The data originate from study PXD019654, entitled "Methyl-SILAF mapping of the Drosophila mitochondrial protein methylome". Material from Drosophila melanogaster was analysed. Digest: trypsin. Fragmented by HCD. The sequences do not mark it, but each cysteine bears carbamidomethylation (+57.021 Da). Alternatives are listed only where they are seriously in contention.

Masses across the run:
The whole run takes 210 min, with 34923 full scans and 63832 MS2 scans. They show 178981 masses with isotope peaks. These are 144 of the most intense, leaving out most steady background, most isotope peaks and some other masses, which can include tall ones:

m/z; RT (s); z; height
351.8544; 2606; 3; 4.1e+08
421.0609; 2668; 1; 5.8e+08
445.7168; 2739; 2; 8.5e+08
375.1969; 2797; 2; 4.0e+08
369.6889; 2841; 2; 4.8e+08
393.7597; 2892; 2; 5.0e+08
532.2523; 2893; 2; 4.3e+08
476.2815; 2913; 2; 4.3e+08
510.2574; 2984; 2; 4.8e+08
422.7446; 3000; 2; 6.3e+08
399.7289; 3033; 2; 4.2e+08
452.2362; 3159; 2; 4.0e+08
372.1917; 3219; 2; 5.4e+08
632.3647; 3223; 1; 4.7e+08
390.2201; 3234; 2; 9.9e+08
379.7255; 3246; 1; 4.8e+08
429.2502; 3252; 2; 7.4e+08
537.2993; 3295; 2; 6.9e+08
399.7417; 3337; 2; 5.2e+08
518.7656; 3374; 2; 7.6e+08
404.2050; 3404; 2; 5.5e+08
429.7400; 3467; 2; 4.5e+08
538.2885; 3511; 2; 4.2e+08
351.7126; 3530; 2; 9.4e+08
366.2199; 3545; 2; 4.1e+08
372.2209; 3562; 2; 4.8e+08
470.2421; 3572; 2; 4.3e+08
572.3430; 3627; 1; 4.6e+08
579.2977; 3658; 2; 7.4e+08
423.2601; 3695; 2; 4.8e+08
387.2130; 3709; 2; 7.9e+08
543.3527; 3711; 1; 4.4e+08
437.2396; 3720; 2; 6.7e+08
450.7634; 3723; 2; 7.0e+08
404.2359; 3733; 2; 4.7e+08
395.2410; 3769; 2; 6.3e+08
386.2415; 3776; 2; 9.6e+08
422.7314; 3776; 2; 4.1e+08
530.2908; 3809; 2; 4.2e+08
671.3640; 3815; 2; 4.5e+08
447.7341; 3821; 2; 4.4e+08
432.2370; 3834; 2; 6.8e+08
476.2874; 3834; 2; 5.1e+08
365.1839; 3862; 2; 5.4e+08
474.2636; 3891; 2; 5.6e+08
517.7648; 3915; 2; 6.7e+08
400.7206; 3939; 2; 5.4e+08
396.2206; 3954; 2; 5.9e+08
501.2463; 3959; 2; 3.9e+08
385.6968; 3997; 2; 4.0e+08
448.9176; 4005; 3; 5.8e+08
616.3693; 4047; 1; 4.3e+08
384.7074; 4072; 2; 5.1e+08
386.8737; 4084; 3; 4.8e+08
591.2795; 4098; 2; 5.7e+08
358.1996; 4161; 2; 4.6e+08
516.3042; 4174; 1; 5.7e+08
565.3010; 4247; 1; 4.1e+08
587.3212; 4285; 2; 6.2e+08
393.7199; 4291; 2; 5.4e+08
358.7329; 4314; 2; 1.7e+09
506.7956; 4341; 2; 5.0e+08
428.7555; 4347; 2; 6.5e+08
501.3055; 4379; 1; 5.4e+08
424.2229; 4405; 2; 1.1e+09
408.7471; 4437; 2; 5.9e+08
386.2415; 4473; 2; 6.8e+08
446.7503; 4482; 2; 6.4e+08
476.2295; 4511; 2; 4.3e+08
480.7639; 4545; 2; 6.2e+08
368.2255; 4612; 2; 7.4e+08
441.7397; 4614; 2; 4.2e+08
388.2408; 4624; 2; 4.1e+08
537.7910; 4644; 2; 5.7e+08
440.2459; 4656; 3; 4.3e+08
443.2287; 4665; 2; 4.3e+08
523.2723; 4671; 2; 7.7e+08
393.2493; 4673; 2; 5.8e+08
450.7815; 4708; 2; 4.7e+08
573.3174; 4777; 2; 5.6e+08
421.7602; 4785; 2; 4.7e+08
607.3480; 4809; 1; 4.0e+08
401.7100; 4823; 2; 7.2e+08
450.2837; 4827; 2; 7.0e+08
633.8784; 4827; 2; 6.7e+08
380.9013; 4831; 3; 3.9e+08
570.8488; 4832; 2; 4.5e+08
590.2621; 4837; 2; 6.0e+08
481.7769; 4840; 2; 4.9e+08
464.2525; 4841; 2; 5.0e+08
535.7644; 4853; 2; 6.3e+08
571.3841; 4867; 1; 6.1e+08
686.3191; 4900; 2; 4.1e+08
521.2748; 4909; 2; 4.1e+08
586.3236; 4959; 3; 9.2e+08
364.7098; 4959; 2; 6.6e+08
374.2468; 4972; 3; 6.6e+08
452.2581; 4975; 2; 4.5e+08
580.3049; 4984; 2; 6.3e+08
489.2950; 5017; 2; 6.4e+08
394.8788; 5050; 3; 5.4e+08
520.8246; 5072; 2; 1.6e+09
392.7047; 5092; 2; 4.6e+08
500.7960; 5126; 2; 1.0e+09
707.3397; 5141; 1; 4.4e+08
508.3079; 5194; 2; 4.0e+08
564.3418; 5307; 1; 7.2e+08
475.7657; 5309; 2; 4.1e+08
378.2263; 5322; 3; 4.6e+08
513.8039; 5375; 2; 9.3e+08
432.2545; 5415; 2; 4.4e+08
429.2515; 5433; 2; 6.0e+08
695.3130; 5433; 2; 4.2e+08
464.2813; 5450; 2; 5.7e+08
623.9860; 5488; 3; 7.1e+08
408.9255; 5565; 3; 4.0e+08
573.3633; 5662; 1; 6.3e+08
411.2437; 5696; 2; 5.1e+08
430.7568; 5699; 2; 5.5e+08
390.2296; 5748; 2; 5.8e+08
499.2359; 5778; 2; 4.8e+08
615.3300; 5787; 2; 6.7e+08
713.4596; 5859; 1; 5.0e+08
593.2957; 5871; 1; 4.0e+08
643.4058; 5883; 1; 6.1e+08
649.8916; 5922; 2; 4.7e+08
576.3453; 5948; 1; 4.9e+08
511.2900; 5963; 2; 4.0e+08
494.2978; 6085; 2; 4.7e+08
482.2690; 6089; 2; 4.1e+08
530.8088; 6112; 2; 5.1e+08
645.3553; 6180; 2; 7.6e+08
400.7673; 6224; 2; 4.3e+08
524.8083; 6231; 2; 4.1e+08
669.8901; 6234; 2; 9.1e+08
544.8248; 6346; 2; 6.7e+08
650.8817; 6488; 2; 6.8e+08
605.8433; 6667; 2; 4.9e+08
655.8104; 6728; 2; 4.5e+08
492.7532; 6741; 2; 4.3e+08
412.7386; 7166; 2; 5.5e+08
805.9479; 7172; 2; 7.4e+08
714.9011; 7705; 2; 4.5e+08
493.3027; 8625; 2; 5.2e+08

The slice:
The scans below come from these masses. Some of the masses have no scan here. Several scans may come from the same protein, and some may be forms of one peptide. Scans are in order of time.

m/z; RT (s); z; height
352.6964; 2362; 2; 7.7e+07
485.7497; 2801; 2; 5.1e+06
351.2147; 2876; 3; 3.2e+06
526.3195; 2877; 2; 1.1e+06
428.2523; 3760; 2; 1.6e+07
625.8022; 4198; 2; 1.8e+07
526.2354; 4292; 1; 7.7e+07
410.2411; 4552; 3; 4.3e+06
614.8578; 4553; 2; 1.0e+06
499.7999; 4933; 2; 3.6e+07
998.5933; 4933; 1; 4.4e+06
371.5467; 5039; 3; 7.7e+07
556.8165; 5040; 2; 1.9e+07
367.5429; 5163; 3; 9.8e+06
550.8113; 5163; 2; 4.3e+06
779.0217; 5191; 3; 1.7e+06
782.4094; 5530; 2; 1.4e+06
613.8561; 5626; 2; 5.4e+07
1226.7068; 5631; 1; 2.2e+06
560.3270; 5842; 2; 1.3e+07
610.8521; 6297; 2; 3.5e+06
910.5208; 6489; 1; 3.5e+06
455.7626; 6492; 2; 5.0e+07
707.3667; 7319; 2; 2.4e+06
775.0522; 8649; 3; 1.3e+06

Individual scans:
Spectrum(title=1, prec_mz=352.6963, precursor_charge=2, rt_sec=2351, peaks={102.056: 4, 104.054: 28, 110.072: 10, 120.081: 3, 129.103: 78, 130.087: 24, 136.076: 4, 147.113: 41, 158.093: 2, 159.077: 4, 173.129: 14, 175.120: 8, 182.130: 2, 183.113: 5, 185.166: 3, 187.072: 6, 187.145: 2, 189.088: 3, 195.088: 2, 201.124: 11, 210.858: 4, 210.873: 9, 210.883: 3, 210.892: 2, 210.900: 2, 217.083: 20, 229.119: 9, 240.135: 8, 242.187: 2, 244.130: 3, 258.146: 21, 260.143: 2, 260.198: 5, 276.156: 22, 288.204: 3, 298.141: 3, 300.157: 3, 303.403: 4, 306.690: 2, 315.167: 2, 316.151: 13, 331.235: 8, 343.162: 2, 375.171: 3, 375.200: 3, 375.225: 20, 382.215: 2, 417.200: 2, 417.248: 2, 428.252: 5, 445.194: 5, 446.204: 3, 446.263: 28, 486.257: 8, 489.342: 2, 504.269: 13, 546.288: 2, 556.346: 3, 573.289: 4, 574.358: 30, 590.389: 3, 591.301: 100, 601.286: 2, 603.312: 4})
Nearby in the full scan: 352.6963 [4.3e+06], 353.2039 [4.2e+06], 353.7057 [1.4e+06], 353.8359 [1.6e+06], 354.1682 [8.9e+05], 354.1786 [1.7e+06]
Potential peptides: unassigned

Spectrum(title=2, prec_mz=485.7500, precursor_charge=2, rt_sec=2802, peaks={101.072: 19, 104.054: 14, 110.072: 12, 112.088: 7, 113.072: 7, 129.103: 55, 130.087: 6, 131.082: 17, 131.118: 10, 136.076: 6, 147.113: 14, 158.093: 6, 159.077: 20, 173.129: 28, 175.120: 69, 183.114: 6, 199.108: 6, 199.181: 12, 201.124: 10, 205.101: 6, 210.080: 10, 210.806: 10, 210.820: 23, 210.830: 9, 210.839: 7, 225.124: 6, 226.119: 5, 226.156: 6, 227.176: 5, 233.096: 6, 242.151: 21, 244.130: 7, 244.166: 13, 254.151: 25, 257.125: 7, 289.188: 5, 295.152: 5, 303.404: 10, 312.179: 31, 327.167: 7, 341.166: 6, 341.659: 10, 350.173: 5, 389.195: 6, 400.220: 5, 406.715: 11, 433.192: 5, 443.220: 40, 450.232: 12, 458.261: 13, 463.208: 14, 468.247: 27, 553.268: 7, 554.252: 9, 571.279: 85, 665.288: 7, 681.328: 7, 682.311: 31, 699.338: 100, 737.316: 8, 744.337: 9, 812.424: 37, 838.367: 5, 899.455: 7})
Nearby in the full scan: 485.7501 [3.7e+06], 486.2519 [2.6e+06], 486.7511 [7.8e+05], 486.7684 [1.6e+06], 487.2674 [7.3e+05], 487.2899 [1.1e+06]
Potential peptides:
1. ASLQQMHR, probability 99%
From: Small ribosomal subunit protein uS12m (tko, P10735)
Matched peaks: 699.338 y5 | 571.279 y4 | 175.120 y1 | 443.220 y3 | 812.424 y6 | 682.311 y5-NH3 | 312.179 y2 | 173.129 int. SL-CO | 254.151 b3-H2O | 242.151 int. LQ | 159.077 b2 | 101.072 imm. Q | 131.082 a2 | 104.054 imm. M | 244.166 a3 | 450.232 y7²⁺ | 110.072 imm. H | 406.715 y6²⁺ | 341.659 y5-NH3²⁺ | 201.124 int. SL | 554.252 y4-NH3 | 112.088 imm. R-NH3 | 257.125 int. QQ | 899.455 y7 | 553.268 y4-H2O | 158.093 y1-NH3 | 183.114 int. SL-H2O | 295.152 y2-NH3 | 350.173 y5²⁺ | 400.220 b4

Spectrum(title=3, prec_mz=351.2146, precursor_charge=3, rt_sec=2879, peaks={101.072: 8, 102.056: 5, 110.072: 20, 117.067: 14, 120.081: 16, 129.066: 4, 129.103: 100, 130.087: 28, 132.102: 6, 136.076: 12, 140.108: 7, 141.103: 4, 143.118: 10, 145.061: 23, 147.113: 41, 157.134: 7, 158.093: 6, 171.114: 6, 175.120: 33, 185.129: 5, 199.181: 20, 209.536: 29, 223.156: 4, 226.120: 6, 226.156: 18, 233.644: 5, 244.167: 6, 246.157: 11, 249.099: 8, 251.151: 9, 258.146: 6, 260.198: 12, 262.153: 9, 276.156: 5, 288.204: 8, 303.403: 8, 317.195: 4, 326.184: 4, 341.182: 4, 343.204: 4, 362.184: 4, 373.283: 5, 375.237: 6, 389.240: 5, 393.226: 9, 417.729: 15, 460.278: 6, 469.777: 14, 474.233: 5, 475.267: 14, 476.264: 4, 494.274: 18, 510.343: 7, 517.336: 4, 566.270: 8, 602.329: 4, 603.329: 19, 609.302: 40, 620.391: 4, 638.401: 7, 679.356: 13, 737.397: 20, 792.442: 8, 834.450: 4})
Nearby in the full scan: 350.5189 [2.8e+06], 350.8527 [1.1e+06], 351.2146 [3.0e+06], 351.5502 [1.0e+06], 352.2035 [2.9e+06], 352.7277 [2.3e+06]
Potential peptides:
1. LGDKQHLIK, probability 99%
From: Ubiquinone biosynthesis monooxygenase COQ6, mitochondrial (Coq6, Q9VMQ5)
Matched peaks: 129.103 y1-H2O | 147.113 y1 | 130.087 y1-NH3 | 110.072 imm. H | 469.777 y8²⁺ | 679.356 b6 | 260.198 y2 | 143.118 a2 | 101.072 imm. Q | 792.442 b7 | 510.343 y4 | 638.401 y5 | 375.237 y6-NH3²⁺ | 171.114 b2 | 258.146 a3 | 373.283 y3
Likely interfering peptide: SGAPKDTFAR/3 at m/z 350.52, with 145.061 b2 | 175.120 y1 | 246.157 y2 | 393.226 y3 | 494.274 y4 | 609.302 y5 | 737.397 y6 | 834.450 y7

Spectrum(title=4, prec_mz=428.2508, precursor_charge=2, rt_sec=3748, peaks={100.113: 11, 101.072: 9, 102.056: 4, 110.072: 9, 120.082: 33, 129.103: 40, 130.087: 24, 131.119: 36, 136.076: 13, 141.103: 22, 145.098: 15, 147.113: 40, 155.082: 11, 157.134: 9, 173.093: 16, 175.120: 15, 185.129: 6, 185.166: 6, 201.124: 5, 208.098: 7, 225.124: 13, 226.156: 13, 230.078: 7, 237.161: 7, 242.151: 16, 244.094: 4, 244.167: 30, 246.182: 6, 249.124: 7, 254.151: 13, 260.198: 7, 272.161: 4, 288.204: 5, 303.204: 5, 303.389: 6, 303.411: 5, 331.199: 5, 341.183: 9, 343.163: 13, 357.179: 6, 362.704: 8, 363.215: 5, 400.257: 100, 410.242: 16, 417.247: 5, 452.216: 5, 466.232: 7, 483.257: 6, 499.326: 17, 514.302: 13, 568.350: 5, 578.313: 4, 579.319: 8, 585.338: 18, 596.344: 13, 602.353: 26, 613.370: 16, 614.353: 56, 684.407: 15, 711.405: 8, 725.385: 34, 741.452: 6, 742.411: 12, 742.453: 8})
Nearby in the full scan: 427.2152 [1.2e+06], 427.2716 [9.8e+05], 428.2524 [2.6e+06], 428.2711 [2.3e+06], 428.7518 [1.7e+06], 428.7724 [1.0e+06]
Potential peptides:
1. LQDVPGVK, probability 99%
From: Small ribosomal subunit protein uS12m (tko, P10735)
Matched peaks: 400.257 y4 | 614.353 y6 | 129.103 y1-H2O | 147.113 y1 | 725.385 y7-NH3 | 130.087 y1-NH3 | 499.326 y5 | 242.151 b2 | 254.151 int. VPG | 343.163 int. QDV | 225.124 b2-NH3 | 596.344 y6-H2O | 742.411 y7 | 101.072 imm. Q | 362.704 y7-H2O²⁺ | 357.179 b3 | 246.182 y2 | 303.204 y3
Likely interfering peptide: TAVAPIER/2 at m/z 428.75, with 173.093 b2 | 175.120 y1 | 272.161 b3 | 417.247 y3 | 514.302 y4 | 585.338 y5 | 684.407 y6

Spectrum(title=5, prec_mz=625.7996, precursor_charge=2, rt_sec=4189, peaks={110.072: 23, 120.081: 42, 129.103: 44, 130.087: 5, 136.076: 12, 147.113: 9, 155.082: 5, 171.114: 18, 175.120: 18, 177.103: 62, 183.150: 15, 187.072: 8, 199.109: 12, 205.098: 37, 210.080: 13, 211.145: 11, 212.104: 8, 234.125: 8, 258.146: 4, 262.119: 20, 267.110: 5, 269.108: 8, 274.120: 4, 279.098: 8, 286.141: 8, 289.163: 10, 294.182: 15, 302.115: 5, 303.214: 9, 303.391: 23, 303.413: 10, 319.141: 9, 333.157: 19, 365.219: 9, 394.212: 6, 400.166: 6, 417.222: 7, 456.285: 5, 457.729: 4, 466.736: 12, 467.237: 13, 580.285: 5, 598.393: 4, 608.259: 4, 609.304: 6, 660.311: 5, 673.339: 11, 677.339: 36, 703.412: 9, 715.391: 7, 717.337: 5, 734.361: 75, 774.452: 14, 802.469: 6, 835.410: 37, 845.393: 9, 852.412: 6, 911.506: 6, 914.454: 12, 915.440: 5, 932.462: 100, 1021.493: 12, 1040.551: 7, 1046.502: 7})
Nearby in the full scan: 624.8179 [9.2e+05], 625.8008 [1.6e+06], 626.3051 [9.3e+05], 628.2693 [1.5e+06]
Potential peptides:
1. GFNPTGPYQNR, probability 99%
From: Ubiquinone biosynthesis monooxygenase COQ6, mitochondrial (Coq6, Q9VMQ5)
Matched peaks: 932.462 y8 | 734.361 y6 | 177.103 a2 | 120.081 imm. F | 205.098 b2 | 835.410 y7 | 677.339 y5 | 262.119 int. FN | 171.114 int. PT-CO | 175.120 y1 | 467.237 y8²⁺ 13C | 466.736 y8²⁺ | 136.076 imm. Y | 199.109 int. PT | 914.454 y8-H2O | 289.163 y2 | 319.141 b3 | 234.125 int. FN-CO | 212.104 int. NP | 417.222 y3 | 1046.502 y9 | 915.440 y8-NH3 | 302.115 b3-NH3 | 155.082 int. GP | 580.285 y4 | 717.337 y6-NH3 | 660.311 y5-NH3 | 457.729 y8-H2O²⁺

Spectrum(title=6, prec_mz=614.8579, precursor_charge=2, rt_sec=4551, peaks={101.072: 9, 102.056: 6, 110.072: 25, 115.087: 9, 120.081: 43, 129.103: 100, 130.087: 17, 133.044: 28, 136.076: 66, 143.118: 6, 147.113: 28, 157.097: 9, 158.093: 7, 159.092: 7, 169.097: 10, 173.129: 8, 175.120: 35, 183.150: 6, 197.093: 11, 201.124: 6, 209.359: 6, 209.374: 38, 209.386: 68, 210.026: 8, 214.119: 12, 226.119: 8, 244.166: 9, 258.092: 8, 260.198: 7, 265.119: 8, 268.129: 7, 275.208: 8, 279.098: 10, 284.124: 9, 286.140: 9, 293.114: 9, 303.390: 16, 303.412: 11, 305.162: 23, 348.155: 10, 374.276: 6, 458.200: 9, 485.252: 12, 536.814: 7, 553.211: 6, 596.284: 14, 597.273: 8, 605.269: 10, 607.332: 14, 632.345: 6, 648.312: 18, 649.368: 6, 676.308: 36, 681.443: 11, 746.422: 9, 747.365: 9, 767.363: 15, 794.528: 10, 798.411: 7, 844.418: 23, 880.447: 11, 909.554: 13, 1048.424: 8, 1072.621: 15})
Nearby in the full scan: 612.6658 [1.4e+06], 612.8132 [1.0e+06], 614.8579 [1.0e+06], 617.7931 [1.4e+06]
Potential peptides:
1. GVYDLAHVVKK, probability 99%
From: Small ribosomal subunit protein uS12m (tko, P10735)
Matched peaks: 129.103 a2 | 136.076 imm. Y | 147.113 y1 | 110.072 imm. H | 130.087 y1-NH3 | 1072.621 y9 | 909.554 y8 | 681.443 y6 | 794.528 y7 | 157.097 b2 | 275.208 y2 | 536.814 y9²⁺ | 374.276 y3

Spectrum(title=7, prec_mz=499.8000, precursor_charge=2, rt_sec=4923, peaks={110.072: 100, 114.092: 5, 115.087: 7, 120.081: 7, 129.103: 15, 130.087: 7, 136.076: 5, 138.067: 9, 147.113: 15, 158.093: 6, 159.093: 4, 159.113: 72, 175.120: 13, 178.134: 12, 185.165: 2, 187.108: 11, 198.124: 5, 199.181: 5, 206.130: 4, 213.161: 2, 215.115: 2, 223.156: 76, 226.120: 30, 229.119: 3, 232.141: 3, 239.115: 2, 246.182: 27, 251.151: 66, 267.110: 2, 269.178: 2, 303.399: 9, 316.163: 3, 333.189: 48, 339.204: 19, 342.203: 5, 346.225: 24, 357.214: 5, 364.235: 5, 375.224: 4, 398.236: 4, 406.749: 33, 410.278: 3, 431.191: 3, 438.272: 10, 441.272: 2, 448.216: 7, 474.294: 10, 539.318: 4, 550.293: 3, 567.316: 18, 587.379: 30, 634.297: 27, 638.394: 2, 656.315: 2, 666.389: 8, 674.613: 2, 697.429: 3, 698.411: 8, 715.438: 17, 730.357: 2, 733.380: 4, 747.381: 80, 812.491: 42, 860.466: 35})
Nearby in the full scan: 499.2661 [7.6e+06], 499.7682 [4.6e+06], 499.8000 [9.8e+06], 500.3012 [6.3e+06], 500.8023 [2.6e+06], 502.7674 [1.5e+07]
Potential peptides:
1. SVPQLVEVK, probability 99%
From: NADH dehydrogenase [ubiquinone] 1 beta subcomplex subunit 3 (ND-B12, Q9W2E8)
Matched peaks: 159.113 a2 | 812.491 y7 | 406.749 y7²⁺ | 587.379 y5 | 246.182 y2 | 339.204 int. PQL | 567.316 int. PQLVE | 715.438 y6 | 129.103 y1-H2O | 147.113 y1 | 187.108 b2 | 438.272 int. VPQL | 474.294 y4 | 698.411 y6-NH3 | 666.389 int. PQLVEV | 130.087 y1-NH3 | 357.214 y3-H2O | 342.203 int. LVE | 375.224 y3 | 398.236 y7-NH3²⁺ | 697.429 y6-H2O | 441.272 int. LVEV

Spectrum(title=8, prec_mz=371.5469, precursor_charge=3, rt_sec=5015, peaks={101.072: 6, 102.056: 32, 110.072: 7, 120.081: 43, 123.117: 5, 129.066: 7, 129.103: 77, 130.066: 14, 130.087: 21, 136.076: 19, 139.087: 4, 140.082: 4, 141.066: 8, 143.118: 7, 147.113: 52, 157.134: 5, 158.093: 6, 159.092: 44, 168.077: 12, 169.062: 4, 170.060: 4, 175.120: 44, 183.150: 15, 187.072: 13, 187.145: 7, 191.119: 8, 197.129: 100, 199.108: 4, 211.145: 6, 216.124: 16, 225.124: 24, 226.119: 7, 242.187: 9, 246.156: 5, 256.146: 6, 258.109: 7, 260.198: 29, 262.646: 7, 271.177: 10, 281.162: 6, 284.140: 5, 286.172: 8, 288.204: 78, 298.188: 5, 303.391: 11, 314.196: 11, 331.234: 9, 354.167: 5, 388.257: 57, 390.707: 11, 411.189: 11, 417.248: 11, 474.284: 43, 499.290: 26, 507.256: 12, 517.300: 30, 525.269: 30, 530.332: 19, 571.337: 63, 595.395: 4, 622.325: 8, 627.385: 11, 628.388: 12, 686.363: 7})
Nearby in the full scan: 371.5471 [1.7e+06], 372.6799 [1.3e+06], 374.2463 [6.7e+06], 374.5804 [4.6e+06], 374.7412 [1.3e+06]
Potential peptides:
1. QGLKDPWLR, probability 99%
From: NADH dehydrogenase [ubiquinone] 1 beta subcomplex subunit 3 (ND-B12, Q9W2E8)
Matched peaks: 288.204 y2 | 571.337 y4 | 159.092 imm. W | 175.120 y1 | 474.284 y3 | 525.269 b5-NH3 | 168.077 b2-H2O | 271.177 a3 | 286.172 y4²⁺ | 622.325 b6-NH3 | 262.646 b5-H2O²⁺ | 686.363 y5 | 281.162 b3-H2O | 101.072 a1 | 158.093 a2 | 169.062 b2-NH3

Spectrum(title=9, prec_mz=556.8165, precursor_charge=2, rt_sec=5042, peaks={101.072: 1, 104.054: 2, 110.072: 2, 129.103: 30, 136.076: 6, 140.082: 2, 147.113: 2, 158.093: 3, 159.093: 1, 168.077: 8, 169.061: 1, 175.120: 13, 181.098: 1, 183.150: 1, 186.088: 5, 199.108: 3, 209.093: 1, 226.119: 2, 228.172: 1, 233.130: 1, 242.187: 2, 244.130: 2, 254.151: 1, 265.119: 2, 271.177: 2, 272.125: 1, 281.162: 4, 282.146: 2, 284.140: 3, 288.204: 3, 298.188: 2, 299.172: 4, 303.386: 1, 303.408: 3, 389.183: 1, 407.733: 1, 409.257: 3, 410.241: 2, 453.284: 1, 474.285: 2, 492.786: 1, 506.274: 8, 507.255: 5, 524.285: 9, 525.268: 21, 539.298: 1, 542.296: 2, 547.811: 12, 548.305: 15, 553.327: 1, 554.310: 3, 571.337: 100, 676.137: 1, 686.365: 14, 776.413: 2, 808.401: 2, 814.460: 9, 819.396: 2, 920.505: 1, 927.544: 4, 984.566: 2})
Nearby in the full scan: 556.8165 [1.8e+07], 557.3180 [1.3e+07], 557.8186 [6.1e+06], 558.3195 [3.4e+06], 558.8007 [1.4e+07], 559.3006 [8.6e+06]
The same neutral mass as scan 8, at another charge and at about the same time. Shared peaks include scan 8's y1, y2, y3, y4 and y5.
Potential peptides:
1. QGLKDPWLR, probability 99%
From: NADH dehydrogenase [ubiquinone] 1 beta subcomplex subunit 3 (ND-B12, Q9W2E8)
Matched peaks: 571.337 y4 | 525.268 b5-NH3 | 548.305 parent-NH3²⁺ | 686.365 y5 | 175.120 y1 | 547.811 parent-H2O²⁺ | 814.460 y6 | 524.285 b5-H2O | 168.077 b2-H2O | 186.088 b2 | 299.172 b3 | 927.544 y7 | 281.162 b3-H2O | 554.310 y4-NH3 | 409.257 b4-H2O | 284.140 int. PW | 158.093 a2 | 288.204 y2 | 282.146 b3-NH3 | 242.187 int. LK | 244.130 int. KD | 474.285 y3 | 271.177 a3 | 542.296 b5 | 808.401 b7-NH3 | 984.566 y8 | 410.241 b4-NH3 | 407.733 y6²⁺ | 492.786 y8²⁺ | 101.072 a1 | 920.505 b8-H2O | 159.093 imm. W | 553.327 y4-H2O | 169.061 b2-NH3

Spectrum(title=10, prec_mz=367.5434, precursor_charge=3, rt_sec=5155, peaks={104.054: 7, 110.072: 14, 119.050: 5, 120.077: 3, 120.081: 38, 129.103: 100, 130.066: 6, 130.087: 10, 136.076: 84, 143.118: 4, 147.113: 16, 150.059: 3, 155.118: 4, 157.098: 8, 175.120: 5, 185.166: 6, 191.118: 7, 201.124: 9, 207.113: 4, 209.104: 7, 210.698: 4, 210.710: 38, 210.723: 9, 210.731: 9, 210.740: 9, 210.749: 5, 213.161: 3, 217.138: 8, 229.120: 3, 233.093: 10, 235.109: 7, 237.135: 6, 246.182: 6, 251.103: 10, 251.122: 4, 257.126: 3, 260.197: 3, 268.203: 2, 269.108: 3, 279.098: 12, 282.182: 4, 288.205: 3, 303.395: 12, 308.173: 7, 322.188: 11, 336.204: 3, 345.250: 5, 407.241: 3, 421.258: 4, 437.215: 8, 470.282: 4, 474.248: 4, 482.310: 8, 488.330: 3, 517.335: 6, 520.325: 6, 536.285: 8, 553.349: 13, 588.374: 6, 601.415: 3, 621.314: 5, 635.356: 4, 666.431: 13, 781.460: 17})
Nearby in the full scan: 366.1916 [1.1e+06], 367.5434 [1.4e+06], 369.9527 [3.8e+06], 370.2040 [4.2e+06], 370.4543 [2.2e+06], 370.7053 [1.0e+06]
Against scan 6, the neutral mass is about 128.09 Da lighter. Shared peaks include scan 6's b2 and y1. Moved by the same mass: that scan's y3 to 246.182 (y2 here), y6 to 553.349 (y5 here), y7 to 666.431 (y6 here), y8 to 781.460 (y7 here).
Potential peptides:
1. GVYDLAHVVK, probability 99%
From: Small ribosomal subunit protein uS12m (tko, P10735)
Matched peaks: 129.103 a2 | 136.076 imm. Y | 781.460 y7 | 147.113 y1 | 110.072 imm. H | 553.349 y5 | 666.431 y6 | 279.098 int. YD | 322.188 int. LAH | 251.103 int. YD-CO | 130.087 y1-NH3 | 201.124 int. DL-CO | 437.215 int. DLAH | 157.098 b2 | 482.310 y4 | 209.104 int. AH | 308.173 int. AHV | 246.182 y2 | 237.135 int. HV | 345.250 y3 | 421.258 int. LAHV | 407.241 int. AHVV | 229.120 int. DL | 336.204 int. HVV

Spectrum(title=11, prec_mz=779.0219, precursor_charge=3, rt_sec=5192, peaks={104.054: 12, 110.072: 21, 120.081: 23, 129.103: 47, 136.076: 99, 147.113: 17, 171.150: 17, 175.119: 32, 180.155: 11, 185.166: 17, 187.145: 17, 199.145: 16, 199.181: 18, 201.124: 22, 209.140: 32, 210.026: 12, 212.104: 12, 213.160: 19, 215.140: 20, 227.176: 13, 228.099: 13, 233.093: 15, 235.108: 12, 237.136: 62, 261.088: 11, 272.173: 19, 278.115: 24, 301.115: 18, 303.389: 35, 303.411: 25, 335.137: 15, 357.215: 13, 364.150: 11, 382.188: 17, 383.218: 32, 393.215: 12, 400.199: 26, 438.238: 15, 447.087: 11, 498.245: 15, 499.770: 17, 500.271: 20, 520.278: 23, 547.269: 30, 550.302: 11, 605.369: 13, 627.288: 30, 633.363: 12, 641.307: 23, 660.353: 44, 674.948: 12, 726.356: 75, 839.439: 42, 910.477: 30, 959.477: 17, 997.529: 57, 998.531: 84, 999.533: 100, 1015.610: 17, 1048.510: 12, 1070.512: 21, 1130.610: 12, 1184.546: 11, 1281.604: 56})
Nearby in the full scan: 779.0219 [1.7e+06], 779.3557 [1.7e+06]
Potential peptides:
1. YNGQDIYAEPNCAIVEDHAR, probability 99%
From: Uncharacterized protein, isoform A (CG7710, Q9VE43)
Matched peaks: 136.076 imm. Y | 726.356 y6 | 1281.604 y11 | 839.439 y7 | 175.119 y1 | 383.218 y3 | 627.288 y5 | 910.477 y8 | 278.115 b2 | 641.307 y11²⁺ | 1070.512 y9 | 110.072 imm. H | 301.115 int. GQD | 335.137 b3 | 498.245 y4 | 364.150 int. YAE | 261.088 b2-NH3 | 1184.546 y10

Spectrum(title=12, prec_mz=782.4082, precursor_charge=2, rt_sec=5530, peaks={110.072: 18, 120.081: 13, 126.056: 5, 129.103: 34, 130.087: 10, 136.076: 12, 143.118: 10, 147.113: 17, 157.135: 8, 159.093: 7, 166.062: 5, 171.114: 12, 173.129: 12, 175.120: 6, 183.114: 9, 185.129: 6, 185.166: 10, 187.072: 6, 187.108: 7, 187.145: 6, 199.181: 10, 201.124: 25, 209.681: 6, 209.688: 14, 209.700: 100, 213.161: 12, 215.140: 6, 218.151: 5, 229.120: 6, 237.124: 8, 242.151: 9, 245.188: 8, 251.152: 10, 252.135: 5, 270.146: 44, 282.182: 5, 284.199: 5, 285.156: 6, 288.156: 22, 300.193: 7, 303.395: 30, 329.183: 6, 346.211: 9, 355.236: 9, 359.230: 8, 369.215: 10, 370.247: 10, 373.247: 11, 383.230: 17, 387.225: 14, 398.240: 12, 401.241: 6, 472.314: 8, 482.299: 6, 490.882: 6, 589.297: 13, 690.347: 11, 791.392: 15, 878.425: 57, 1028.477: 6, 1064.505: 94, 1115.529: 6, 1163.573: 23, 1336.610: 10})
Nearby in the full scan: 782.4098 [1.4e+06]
Potential peptides:
1. LSSLVWSTTNEQAK, probability 99%
From: Ubiquinone biosynthesis monooxygenase COQ6, mitochondrial (Coq6, Q9VMQ5)
Matched peaks: 1064.505 y9 | 878.425 y8 | 270.146 b3-H2O | 129.103 y1-H2O | 201.124 b2 | 1163.573 y10 | 288.156 b3 | 383.230 b4-H2O | 147.113 y1 | 791.392 y7 | 387.225 int. SSLV | 589.297 y5 | 213.161 int. LV | 173.129 a2 | 373.247 a4 | 690.347 y6 | 185.166 int. LV-CO | 130.087 y1-NH3 | 183.114 b2-H2O | 346.211 y3 | 159.093 imm. W | 300.193 int. SLV | 482.299 b5-H2O | 401.241 b4 | 329.183 y3-NH3 | 218.151 y2 | 282.182 int. SLV-H2O

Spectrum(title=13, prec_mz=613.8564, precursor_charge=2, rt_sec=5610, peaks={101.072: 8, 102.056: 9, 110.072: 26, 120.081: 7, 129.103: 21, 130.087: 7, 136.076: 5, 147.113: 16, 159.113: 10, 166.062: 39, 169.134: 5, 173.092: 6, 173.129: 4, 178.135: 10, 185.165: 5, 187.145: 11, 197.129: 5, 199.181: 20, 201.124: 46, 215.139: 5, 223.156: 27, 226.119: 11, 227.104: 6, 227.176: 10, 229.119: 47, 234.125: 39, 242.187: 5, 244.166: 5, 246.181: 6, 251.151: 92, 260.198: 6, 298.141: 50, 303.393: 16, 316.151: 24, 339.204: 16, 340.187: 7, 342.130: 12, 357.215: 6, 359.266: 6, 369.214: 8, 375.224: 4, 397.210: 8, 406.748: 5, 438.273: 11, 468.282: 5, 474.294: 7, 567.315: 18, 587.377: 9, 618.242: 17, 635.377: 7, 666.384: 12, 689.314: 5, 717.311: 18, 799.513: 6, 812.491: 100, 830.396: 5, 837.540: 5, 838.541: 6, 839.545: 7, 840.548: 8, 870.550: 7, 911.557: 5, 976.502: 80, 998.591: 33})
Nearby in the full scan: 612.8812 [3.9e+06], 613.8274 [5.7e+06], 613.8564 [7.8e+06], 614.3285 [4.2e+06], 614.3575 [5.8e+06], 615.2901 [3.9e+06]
Relative to scan 7, this peptide measures about 228.11 Da heavier. Recurring here: that scan's y1, y2, y3, y4, y5, y7 and y7²⁺.
Potential peptides:
1. VESVPQLVEVK, probability 99%
From: NADH dehydrogenase [ubiquinone] 1 beta subcomplex subunit 3 (ND-B12, Q9W2E8)
Matched peaks: 812.491 y7 | 298.141 b3-H2O | 229.119 b2 | 201.124 a2 | 998.591 y9 | 316.151 b3 | 129.103 y1-H2O | 567.315 int. PQLVE | 339.204 int. PQL | 147.113 y1 | 666.384 int. PQLVEV | 438.273 int. VPQL | 102.056 imm. E | 587.377 y5 | 397.210 b4-H2O | 101.072 imm. Q | 130.087 y1-NH3 | 474.294 y4 | 246.181 y2 | 357.215 y3-H2O | 406.748 y7²⁺ | 911.557 y8 | 375.224 y3

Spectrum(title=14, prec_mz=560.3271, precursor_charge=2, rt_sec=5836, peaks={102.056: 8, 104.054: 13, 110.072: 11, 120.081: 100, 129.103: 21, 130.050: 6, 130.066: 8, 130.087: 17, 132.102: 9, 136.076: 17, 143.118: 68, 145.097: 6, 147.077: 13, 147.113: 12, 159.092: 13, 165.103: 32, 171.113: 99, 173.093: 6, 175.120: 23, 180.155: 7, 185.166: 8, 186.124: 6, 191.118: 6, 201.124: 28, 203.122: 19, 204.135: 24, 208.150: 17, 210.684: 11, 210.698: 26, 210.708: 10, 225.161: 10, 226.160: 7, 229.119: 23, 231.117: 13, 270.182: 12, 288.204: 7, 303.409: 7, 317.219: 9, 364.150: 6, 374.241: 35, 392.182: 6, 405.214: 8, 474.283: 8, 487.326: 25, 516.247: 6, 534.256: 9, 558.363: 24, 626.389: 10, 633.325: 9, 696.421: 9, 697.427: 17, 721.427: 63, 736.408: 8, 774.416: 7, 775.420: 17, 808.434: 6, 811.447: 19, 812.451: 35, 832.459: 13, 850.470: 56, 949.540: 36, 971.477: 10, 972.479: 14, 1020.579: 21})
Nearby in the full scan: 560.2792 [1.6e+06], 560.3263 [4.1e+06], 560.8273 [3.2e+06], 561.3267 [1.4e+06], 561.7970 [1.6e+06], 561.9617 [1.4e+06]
Potential peptides:
1. VAVEYALGIGK, probability 99%
From: NADH dehydrogenase [ubiquinone] 1 beta subcomplex subunit 3 (ND-B12, Q9W2E8)
Matched peaks: 171.113 b2 | 143.118 a2 | 721.427 y7 | 850.470 y8 | 949.540 y9 | 374.241 y4 | 201.124 int. VE-CO | 487.326 y5 | 558.363 y6 | 204.135 y2 | 229.119 int. VE | 129.103 y1-H2O | 1020.579 y10 | 136.076 imm. Y | 130.087 y1-NH3 | 832.459 y8-H2O | 270.182 b3 | 147.113 y1 | 633.325 b6 | 317.219 y3 | 405.214 int. YALG | 102.056 imm. E | 186.124 y2-H2O | 364.150 int. EYA | 392.182 int. VEY

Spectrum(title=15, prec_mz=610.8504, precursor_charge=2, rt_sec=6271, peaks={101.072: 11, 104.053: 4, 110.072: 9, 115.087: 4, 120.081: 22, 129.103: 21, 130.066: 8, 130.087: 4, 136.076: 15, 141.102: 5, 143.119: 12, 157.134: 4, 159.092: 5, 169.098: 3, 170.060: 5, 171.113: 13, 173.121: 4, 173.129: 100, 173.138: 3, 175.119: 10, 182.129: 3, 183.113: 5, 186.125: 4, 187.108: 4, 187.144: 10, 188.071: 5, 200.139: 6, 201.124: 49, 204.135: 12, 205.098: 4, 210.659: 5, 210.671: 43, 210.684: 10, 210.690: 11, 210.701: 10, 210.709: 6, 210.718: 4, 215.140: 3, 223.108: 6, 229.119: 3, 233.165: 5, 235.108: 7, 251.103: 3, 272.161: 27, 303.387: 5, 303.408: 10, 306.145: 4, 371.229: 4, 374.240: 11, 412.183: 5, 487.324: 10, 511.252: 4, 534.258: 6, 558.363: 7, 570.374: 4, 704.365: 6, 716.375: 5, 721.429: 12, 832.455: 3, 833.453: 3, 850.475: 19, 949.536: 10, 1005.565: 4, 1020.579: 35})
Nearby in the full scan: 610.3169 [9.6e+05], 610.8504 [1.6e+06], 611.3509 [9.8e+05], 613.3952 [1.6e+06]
Relative to scan 14, the neutral mass is about 101.05 Da heavier. Shared peaks include that scan's y2, y4, y5, y6, y7, y8, y9 and y10. Shifted by that mass: that scan's b2 to 272.161 (b3 here), b3 to 371.229 (b4 here).
Potential peptides:
1. TVAVEYALGIGK, probability 99%
From: NADH dehydrogenase [ubiquinone] 1 beta subcomplex subunit 3 (ND-B12, Q9W2E8)
Matched peaks: 173.129 a2 | 201.124 b2 | 1020.579 y10 | 272.161 b3 | 129.103 y1-H2O | 850.475 y8 | 136.076 imm. Y | 171.113 int. VA | 143.119 int. VA-CO | 721.429 y7 | 204.135 y2 | 374.240 y4 | 487.324 y5 | 949.536 y9 | 558.363 y6 | 235.108 int. YA | 183.113 b2-H2O | 371.229 b4 | 187.108 y2-NH3 | 130.087 y1-NH3 | 186.125 y2-H2O | 833.453 y8-NH3 | 229.119 int. VE | 832.455 y8-H2O

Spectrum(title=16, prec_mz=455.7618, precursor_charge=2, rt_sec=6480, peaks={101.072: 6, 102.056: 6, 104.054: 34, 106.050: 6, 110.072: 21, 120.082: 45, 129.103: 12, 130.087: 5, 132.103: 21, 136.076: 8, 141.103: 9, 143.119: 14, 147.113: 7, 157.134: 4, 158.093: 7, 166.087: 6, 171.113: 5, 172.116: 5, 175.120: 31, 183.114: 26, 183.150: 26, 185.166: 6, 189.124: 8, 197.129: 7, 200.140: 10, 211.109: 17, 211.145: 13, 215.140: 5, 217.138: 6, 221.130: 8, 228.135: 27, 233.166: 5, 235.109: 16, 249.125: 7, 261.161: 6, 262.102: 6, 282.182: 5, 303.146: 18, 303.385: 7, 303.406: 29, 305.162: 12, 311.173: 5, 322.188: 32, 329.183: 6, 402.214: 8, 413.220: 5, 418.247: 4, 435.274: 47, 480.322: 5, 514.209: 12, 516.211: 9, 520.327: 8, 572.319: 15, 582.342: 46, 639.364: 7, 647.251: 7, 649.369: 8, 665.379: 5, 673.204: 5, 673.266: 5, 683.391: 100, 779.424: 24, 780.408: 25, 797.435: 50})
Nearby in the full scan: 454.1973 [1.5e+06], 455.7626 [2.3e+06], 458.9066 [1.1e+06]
Potential peptides:
1. LNTFLFR, probability 99%
From: NADH dehydrogenase [ubiquinone] 1 beta subcomplex subunit 3 (ND-B12, Q9W2E8)
Matched peaks: 683.391 y5 | 797.435 y6 | 435.274 y3 | 582.342 y4 | 120.082 imm. F | 322.188 y2 | 175.120 y1 | 228.135 b2 | 780.408 y6-NH3 | 779.424 y6-H2O | 211.109 b2-NH3 | 305.162 y2-NH3 | 200.140 a2 | 221.130 int. TF-CO | 158.093 y1-NH3 | 249.125 int. TF | 261.161 int. FL | 329.183 b3 | 233.166 int. FL-CO | 311.173 b3-H2O | 665.379 y5-H2O | 418.247 y3-NH3

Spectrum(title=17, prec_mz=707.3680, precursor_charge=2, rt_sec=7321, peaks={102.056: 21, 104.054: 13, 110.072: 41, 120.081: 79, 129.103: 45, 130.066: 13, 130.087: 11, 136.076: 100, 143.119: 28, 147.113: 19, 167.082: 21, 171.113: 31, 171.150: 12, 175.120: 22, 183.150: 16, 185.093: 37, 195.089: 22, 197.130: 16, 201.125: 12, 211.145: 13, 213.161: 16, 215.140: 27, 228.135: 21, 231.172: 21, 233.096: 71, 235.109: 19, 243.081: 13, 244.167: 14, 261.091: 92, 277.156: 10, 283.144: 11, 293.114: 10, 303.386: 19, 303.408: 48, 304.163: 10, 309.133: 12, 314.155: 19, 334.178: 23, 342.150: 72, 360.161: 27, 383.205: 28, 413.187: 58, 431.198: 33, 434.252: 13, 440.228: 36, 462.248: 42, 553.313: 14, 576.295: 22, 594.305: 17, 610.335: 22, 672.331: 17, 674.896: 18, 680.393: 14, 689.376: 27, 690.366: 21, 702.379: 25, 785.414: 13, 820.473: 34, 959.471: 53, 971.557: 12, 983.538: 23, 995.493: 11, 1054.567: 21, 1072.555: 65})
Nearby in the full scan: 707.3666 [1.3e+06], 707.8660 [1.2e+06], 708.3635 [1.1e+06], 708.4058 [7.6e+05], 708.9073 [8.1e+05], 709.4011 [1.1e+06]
Potential peptides:
1. EMVAYIPGIGHNL, probability 99%
From: Small ribosomal subunit protein uS12m (tko, P10735)
Matched peaks: 136.076 imm. Y | 261.091 b2 | 342.150 b3-H2O | 233.096 a2 | 413.187 b4-H2O | 462.248 int. PGIGH | 110.072 imm. H | 440.228 y4 | 820.473 y8 | 431.198 b4 | 171.113 int. VA | 143.119 int. VA-CO | 383.205 y3 | 360.161 b3 | 334.178 int. VAY | 983.538 y9 | 576.295 int. PGIGHN | 610.335 y6 | 195.089 int. GH | 102.056 a1 | 228.135 y2-H2O | 1054.567 y10 | 690.366 y7-NH3 | 235.109 int. AY | 183.150 int. IP-CO | 553.313 y5 | 104.054 imm. M | 211.145 int. IP | 243.081 b2-H2O | 309.133 int. GHN | 277.156 int. YI

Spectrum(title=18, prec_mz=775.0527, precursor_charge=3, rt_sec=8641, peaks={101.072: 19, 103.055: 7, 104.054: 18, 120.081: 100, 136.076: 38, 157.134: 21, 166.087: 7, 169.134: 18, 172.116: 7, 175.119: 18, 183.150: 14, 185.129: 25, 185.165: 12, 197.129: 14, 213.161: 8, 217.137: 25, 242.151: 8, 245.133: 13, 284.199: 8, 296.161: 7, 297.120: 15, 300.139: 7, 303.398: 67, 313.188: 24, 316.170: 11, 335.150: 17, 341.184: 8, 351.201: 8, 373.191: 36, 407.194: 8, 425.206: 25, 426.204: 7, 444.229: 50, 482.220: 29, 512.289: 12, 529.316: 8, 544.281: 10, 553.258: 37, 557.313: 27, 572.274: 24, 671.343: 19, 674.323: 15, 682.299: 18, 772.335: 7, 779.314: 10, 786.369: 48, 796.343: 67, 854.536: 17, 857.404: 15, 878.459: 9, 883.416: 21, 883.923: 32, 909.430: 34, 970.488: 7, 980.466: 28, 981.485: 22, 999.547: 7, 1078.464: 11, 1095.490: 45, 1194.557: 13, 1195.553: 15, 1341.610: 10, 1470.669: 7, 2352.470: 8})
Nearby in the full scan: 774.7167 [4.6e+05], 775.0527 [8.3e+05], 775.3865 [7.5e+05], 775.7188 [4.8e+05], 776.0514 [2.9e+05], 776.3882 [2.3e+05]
Potential peptides:
1. MLQALPPTEFVDALNEAFCR at M+1, probability 99%
From: Ubiquinone biosynthesis monooxygenase COQ6, mitochondrial (Coq6, Q9VMQ5)
Matched peaks: 120.081 imm. F | 796.343 y6 | 444.229 b4 | 786.369 y13²⁺ | 1095.490 y9 | 553.258 y4 | 373.191 b3 | 909.430 y7 | 883.923 y15²⁺ 13C | 482.220 y3 | 980.466 y8 | 557.313 b5 | 425.206 int. PPTE | 185.129 int. AL | 217.137 a2 | 572.274 int. PPTEF | 313.188 int. LQA | 883.416 y15²⁺ | 157.134 int. AL-CO | 671.343 int. PPTEFV | 101.072 imm. Q | 682.299 y5 | 175.119 y1 | 104.054 imm. M | 335.150 y2 | 1195.553 y10 13C | 1194.557 y10 | 245.133 b2 | 1078.464 y9-NH3 | 779.314 y6-NH3 | 242.151 int. LQ | 529.316 a5 | 296.161 int. PPT | 1470.669 y12

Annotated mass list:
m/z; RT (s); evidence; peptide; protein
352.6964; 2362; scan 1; unknown; -
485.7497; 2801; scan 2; ASLQQMHR; tko
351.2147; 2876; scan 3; LGDKQHLIK; Coq6
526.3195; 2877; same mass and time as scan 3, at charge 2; LGDKQHLIK; Coq6
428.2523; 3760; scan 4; LQDVPGVK; tko
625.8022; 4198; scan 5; GFNPTGPYQNR; Coq6
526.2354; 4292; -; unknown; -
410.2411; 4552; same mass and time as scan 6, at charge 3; GVYDLAHVVKK; tko
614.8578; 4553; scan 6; GVYDLAHVVKK; tko
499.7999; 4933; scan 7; SVPQLVEVK; ND-B12
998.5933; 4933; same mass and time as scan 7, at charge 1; SVPQLVEVK; ND-B12
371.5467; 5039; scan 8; QGLKDPWLR; ND-B12
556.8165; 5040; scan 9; QGLKDPWLR; ND-B12
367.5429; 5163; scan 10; GVYDLAHVVK; tko
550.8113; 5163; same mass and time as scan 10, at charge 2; GVYDLAHVVK; tko
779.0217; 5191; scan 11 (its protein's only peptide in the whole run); YNGQDIYAEPNCAIVEDHAR; Uncharacterized protein, isoform A (Q9VE43) (rests on one peptide)
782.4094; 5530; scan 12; LSSLVWSTTNEQAK; Coq6
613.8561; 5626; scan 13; VESVPQLVEVK; ND-B12
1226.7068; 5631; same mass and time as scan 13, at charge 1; VESVPQLVEVK; ND-B12
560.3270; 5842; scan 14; VAVEYALGIGK; ND-B12
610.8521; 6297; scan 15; TVAVEYALGIGK; ND-B12
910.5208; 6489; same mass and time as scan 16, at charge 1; LNTFLFR; ND-B12
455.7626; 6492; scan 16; LNTFLFR; ND-B12
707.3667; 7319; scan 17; EMVAYIPGIGHNL; tko
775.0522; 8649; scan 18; MLQALPPTEFVDALNEAFCR at M+1; Coq6

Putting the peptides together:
- Scans 2, 4, 6, 10 and 17: 5 peptides of Small ribosomal subunit protein uS12m (tko, P10735). These scans cover residues 31-38, 90-102, 115-122 and 128-138 of its 140 residues.
- Scans 3, 5, 12 and 18: 4 peptides of Ubiquinone biosynthesis monooxygenase COQ6, mitochondrial (Coq6, Q9VMQ5). These scans cover residues 89-99, 276-309 and 411-419 of its 477 residues.
- Scans 7, 8, 9, 13, 14, 15 and 16: 6 peptides of NADH dehydrogenase [ubiquinone] 1 beta subcomplex subunit 3 (ND-B12, Q9W2E8). These scans cover residues 19-29, 35-43, 61-67 and 79-90 of its 110 residues.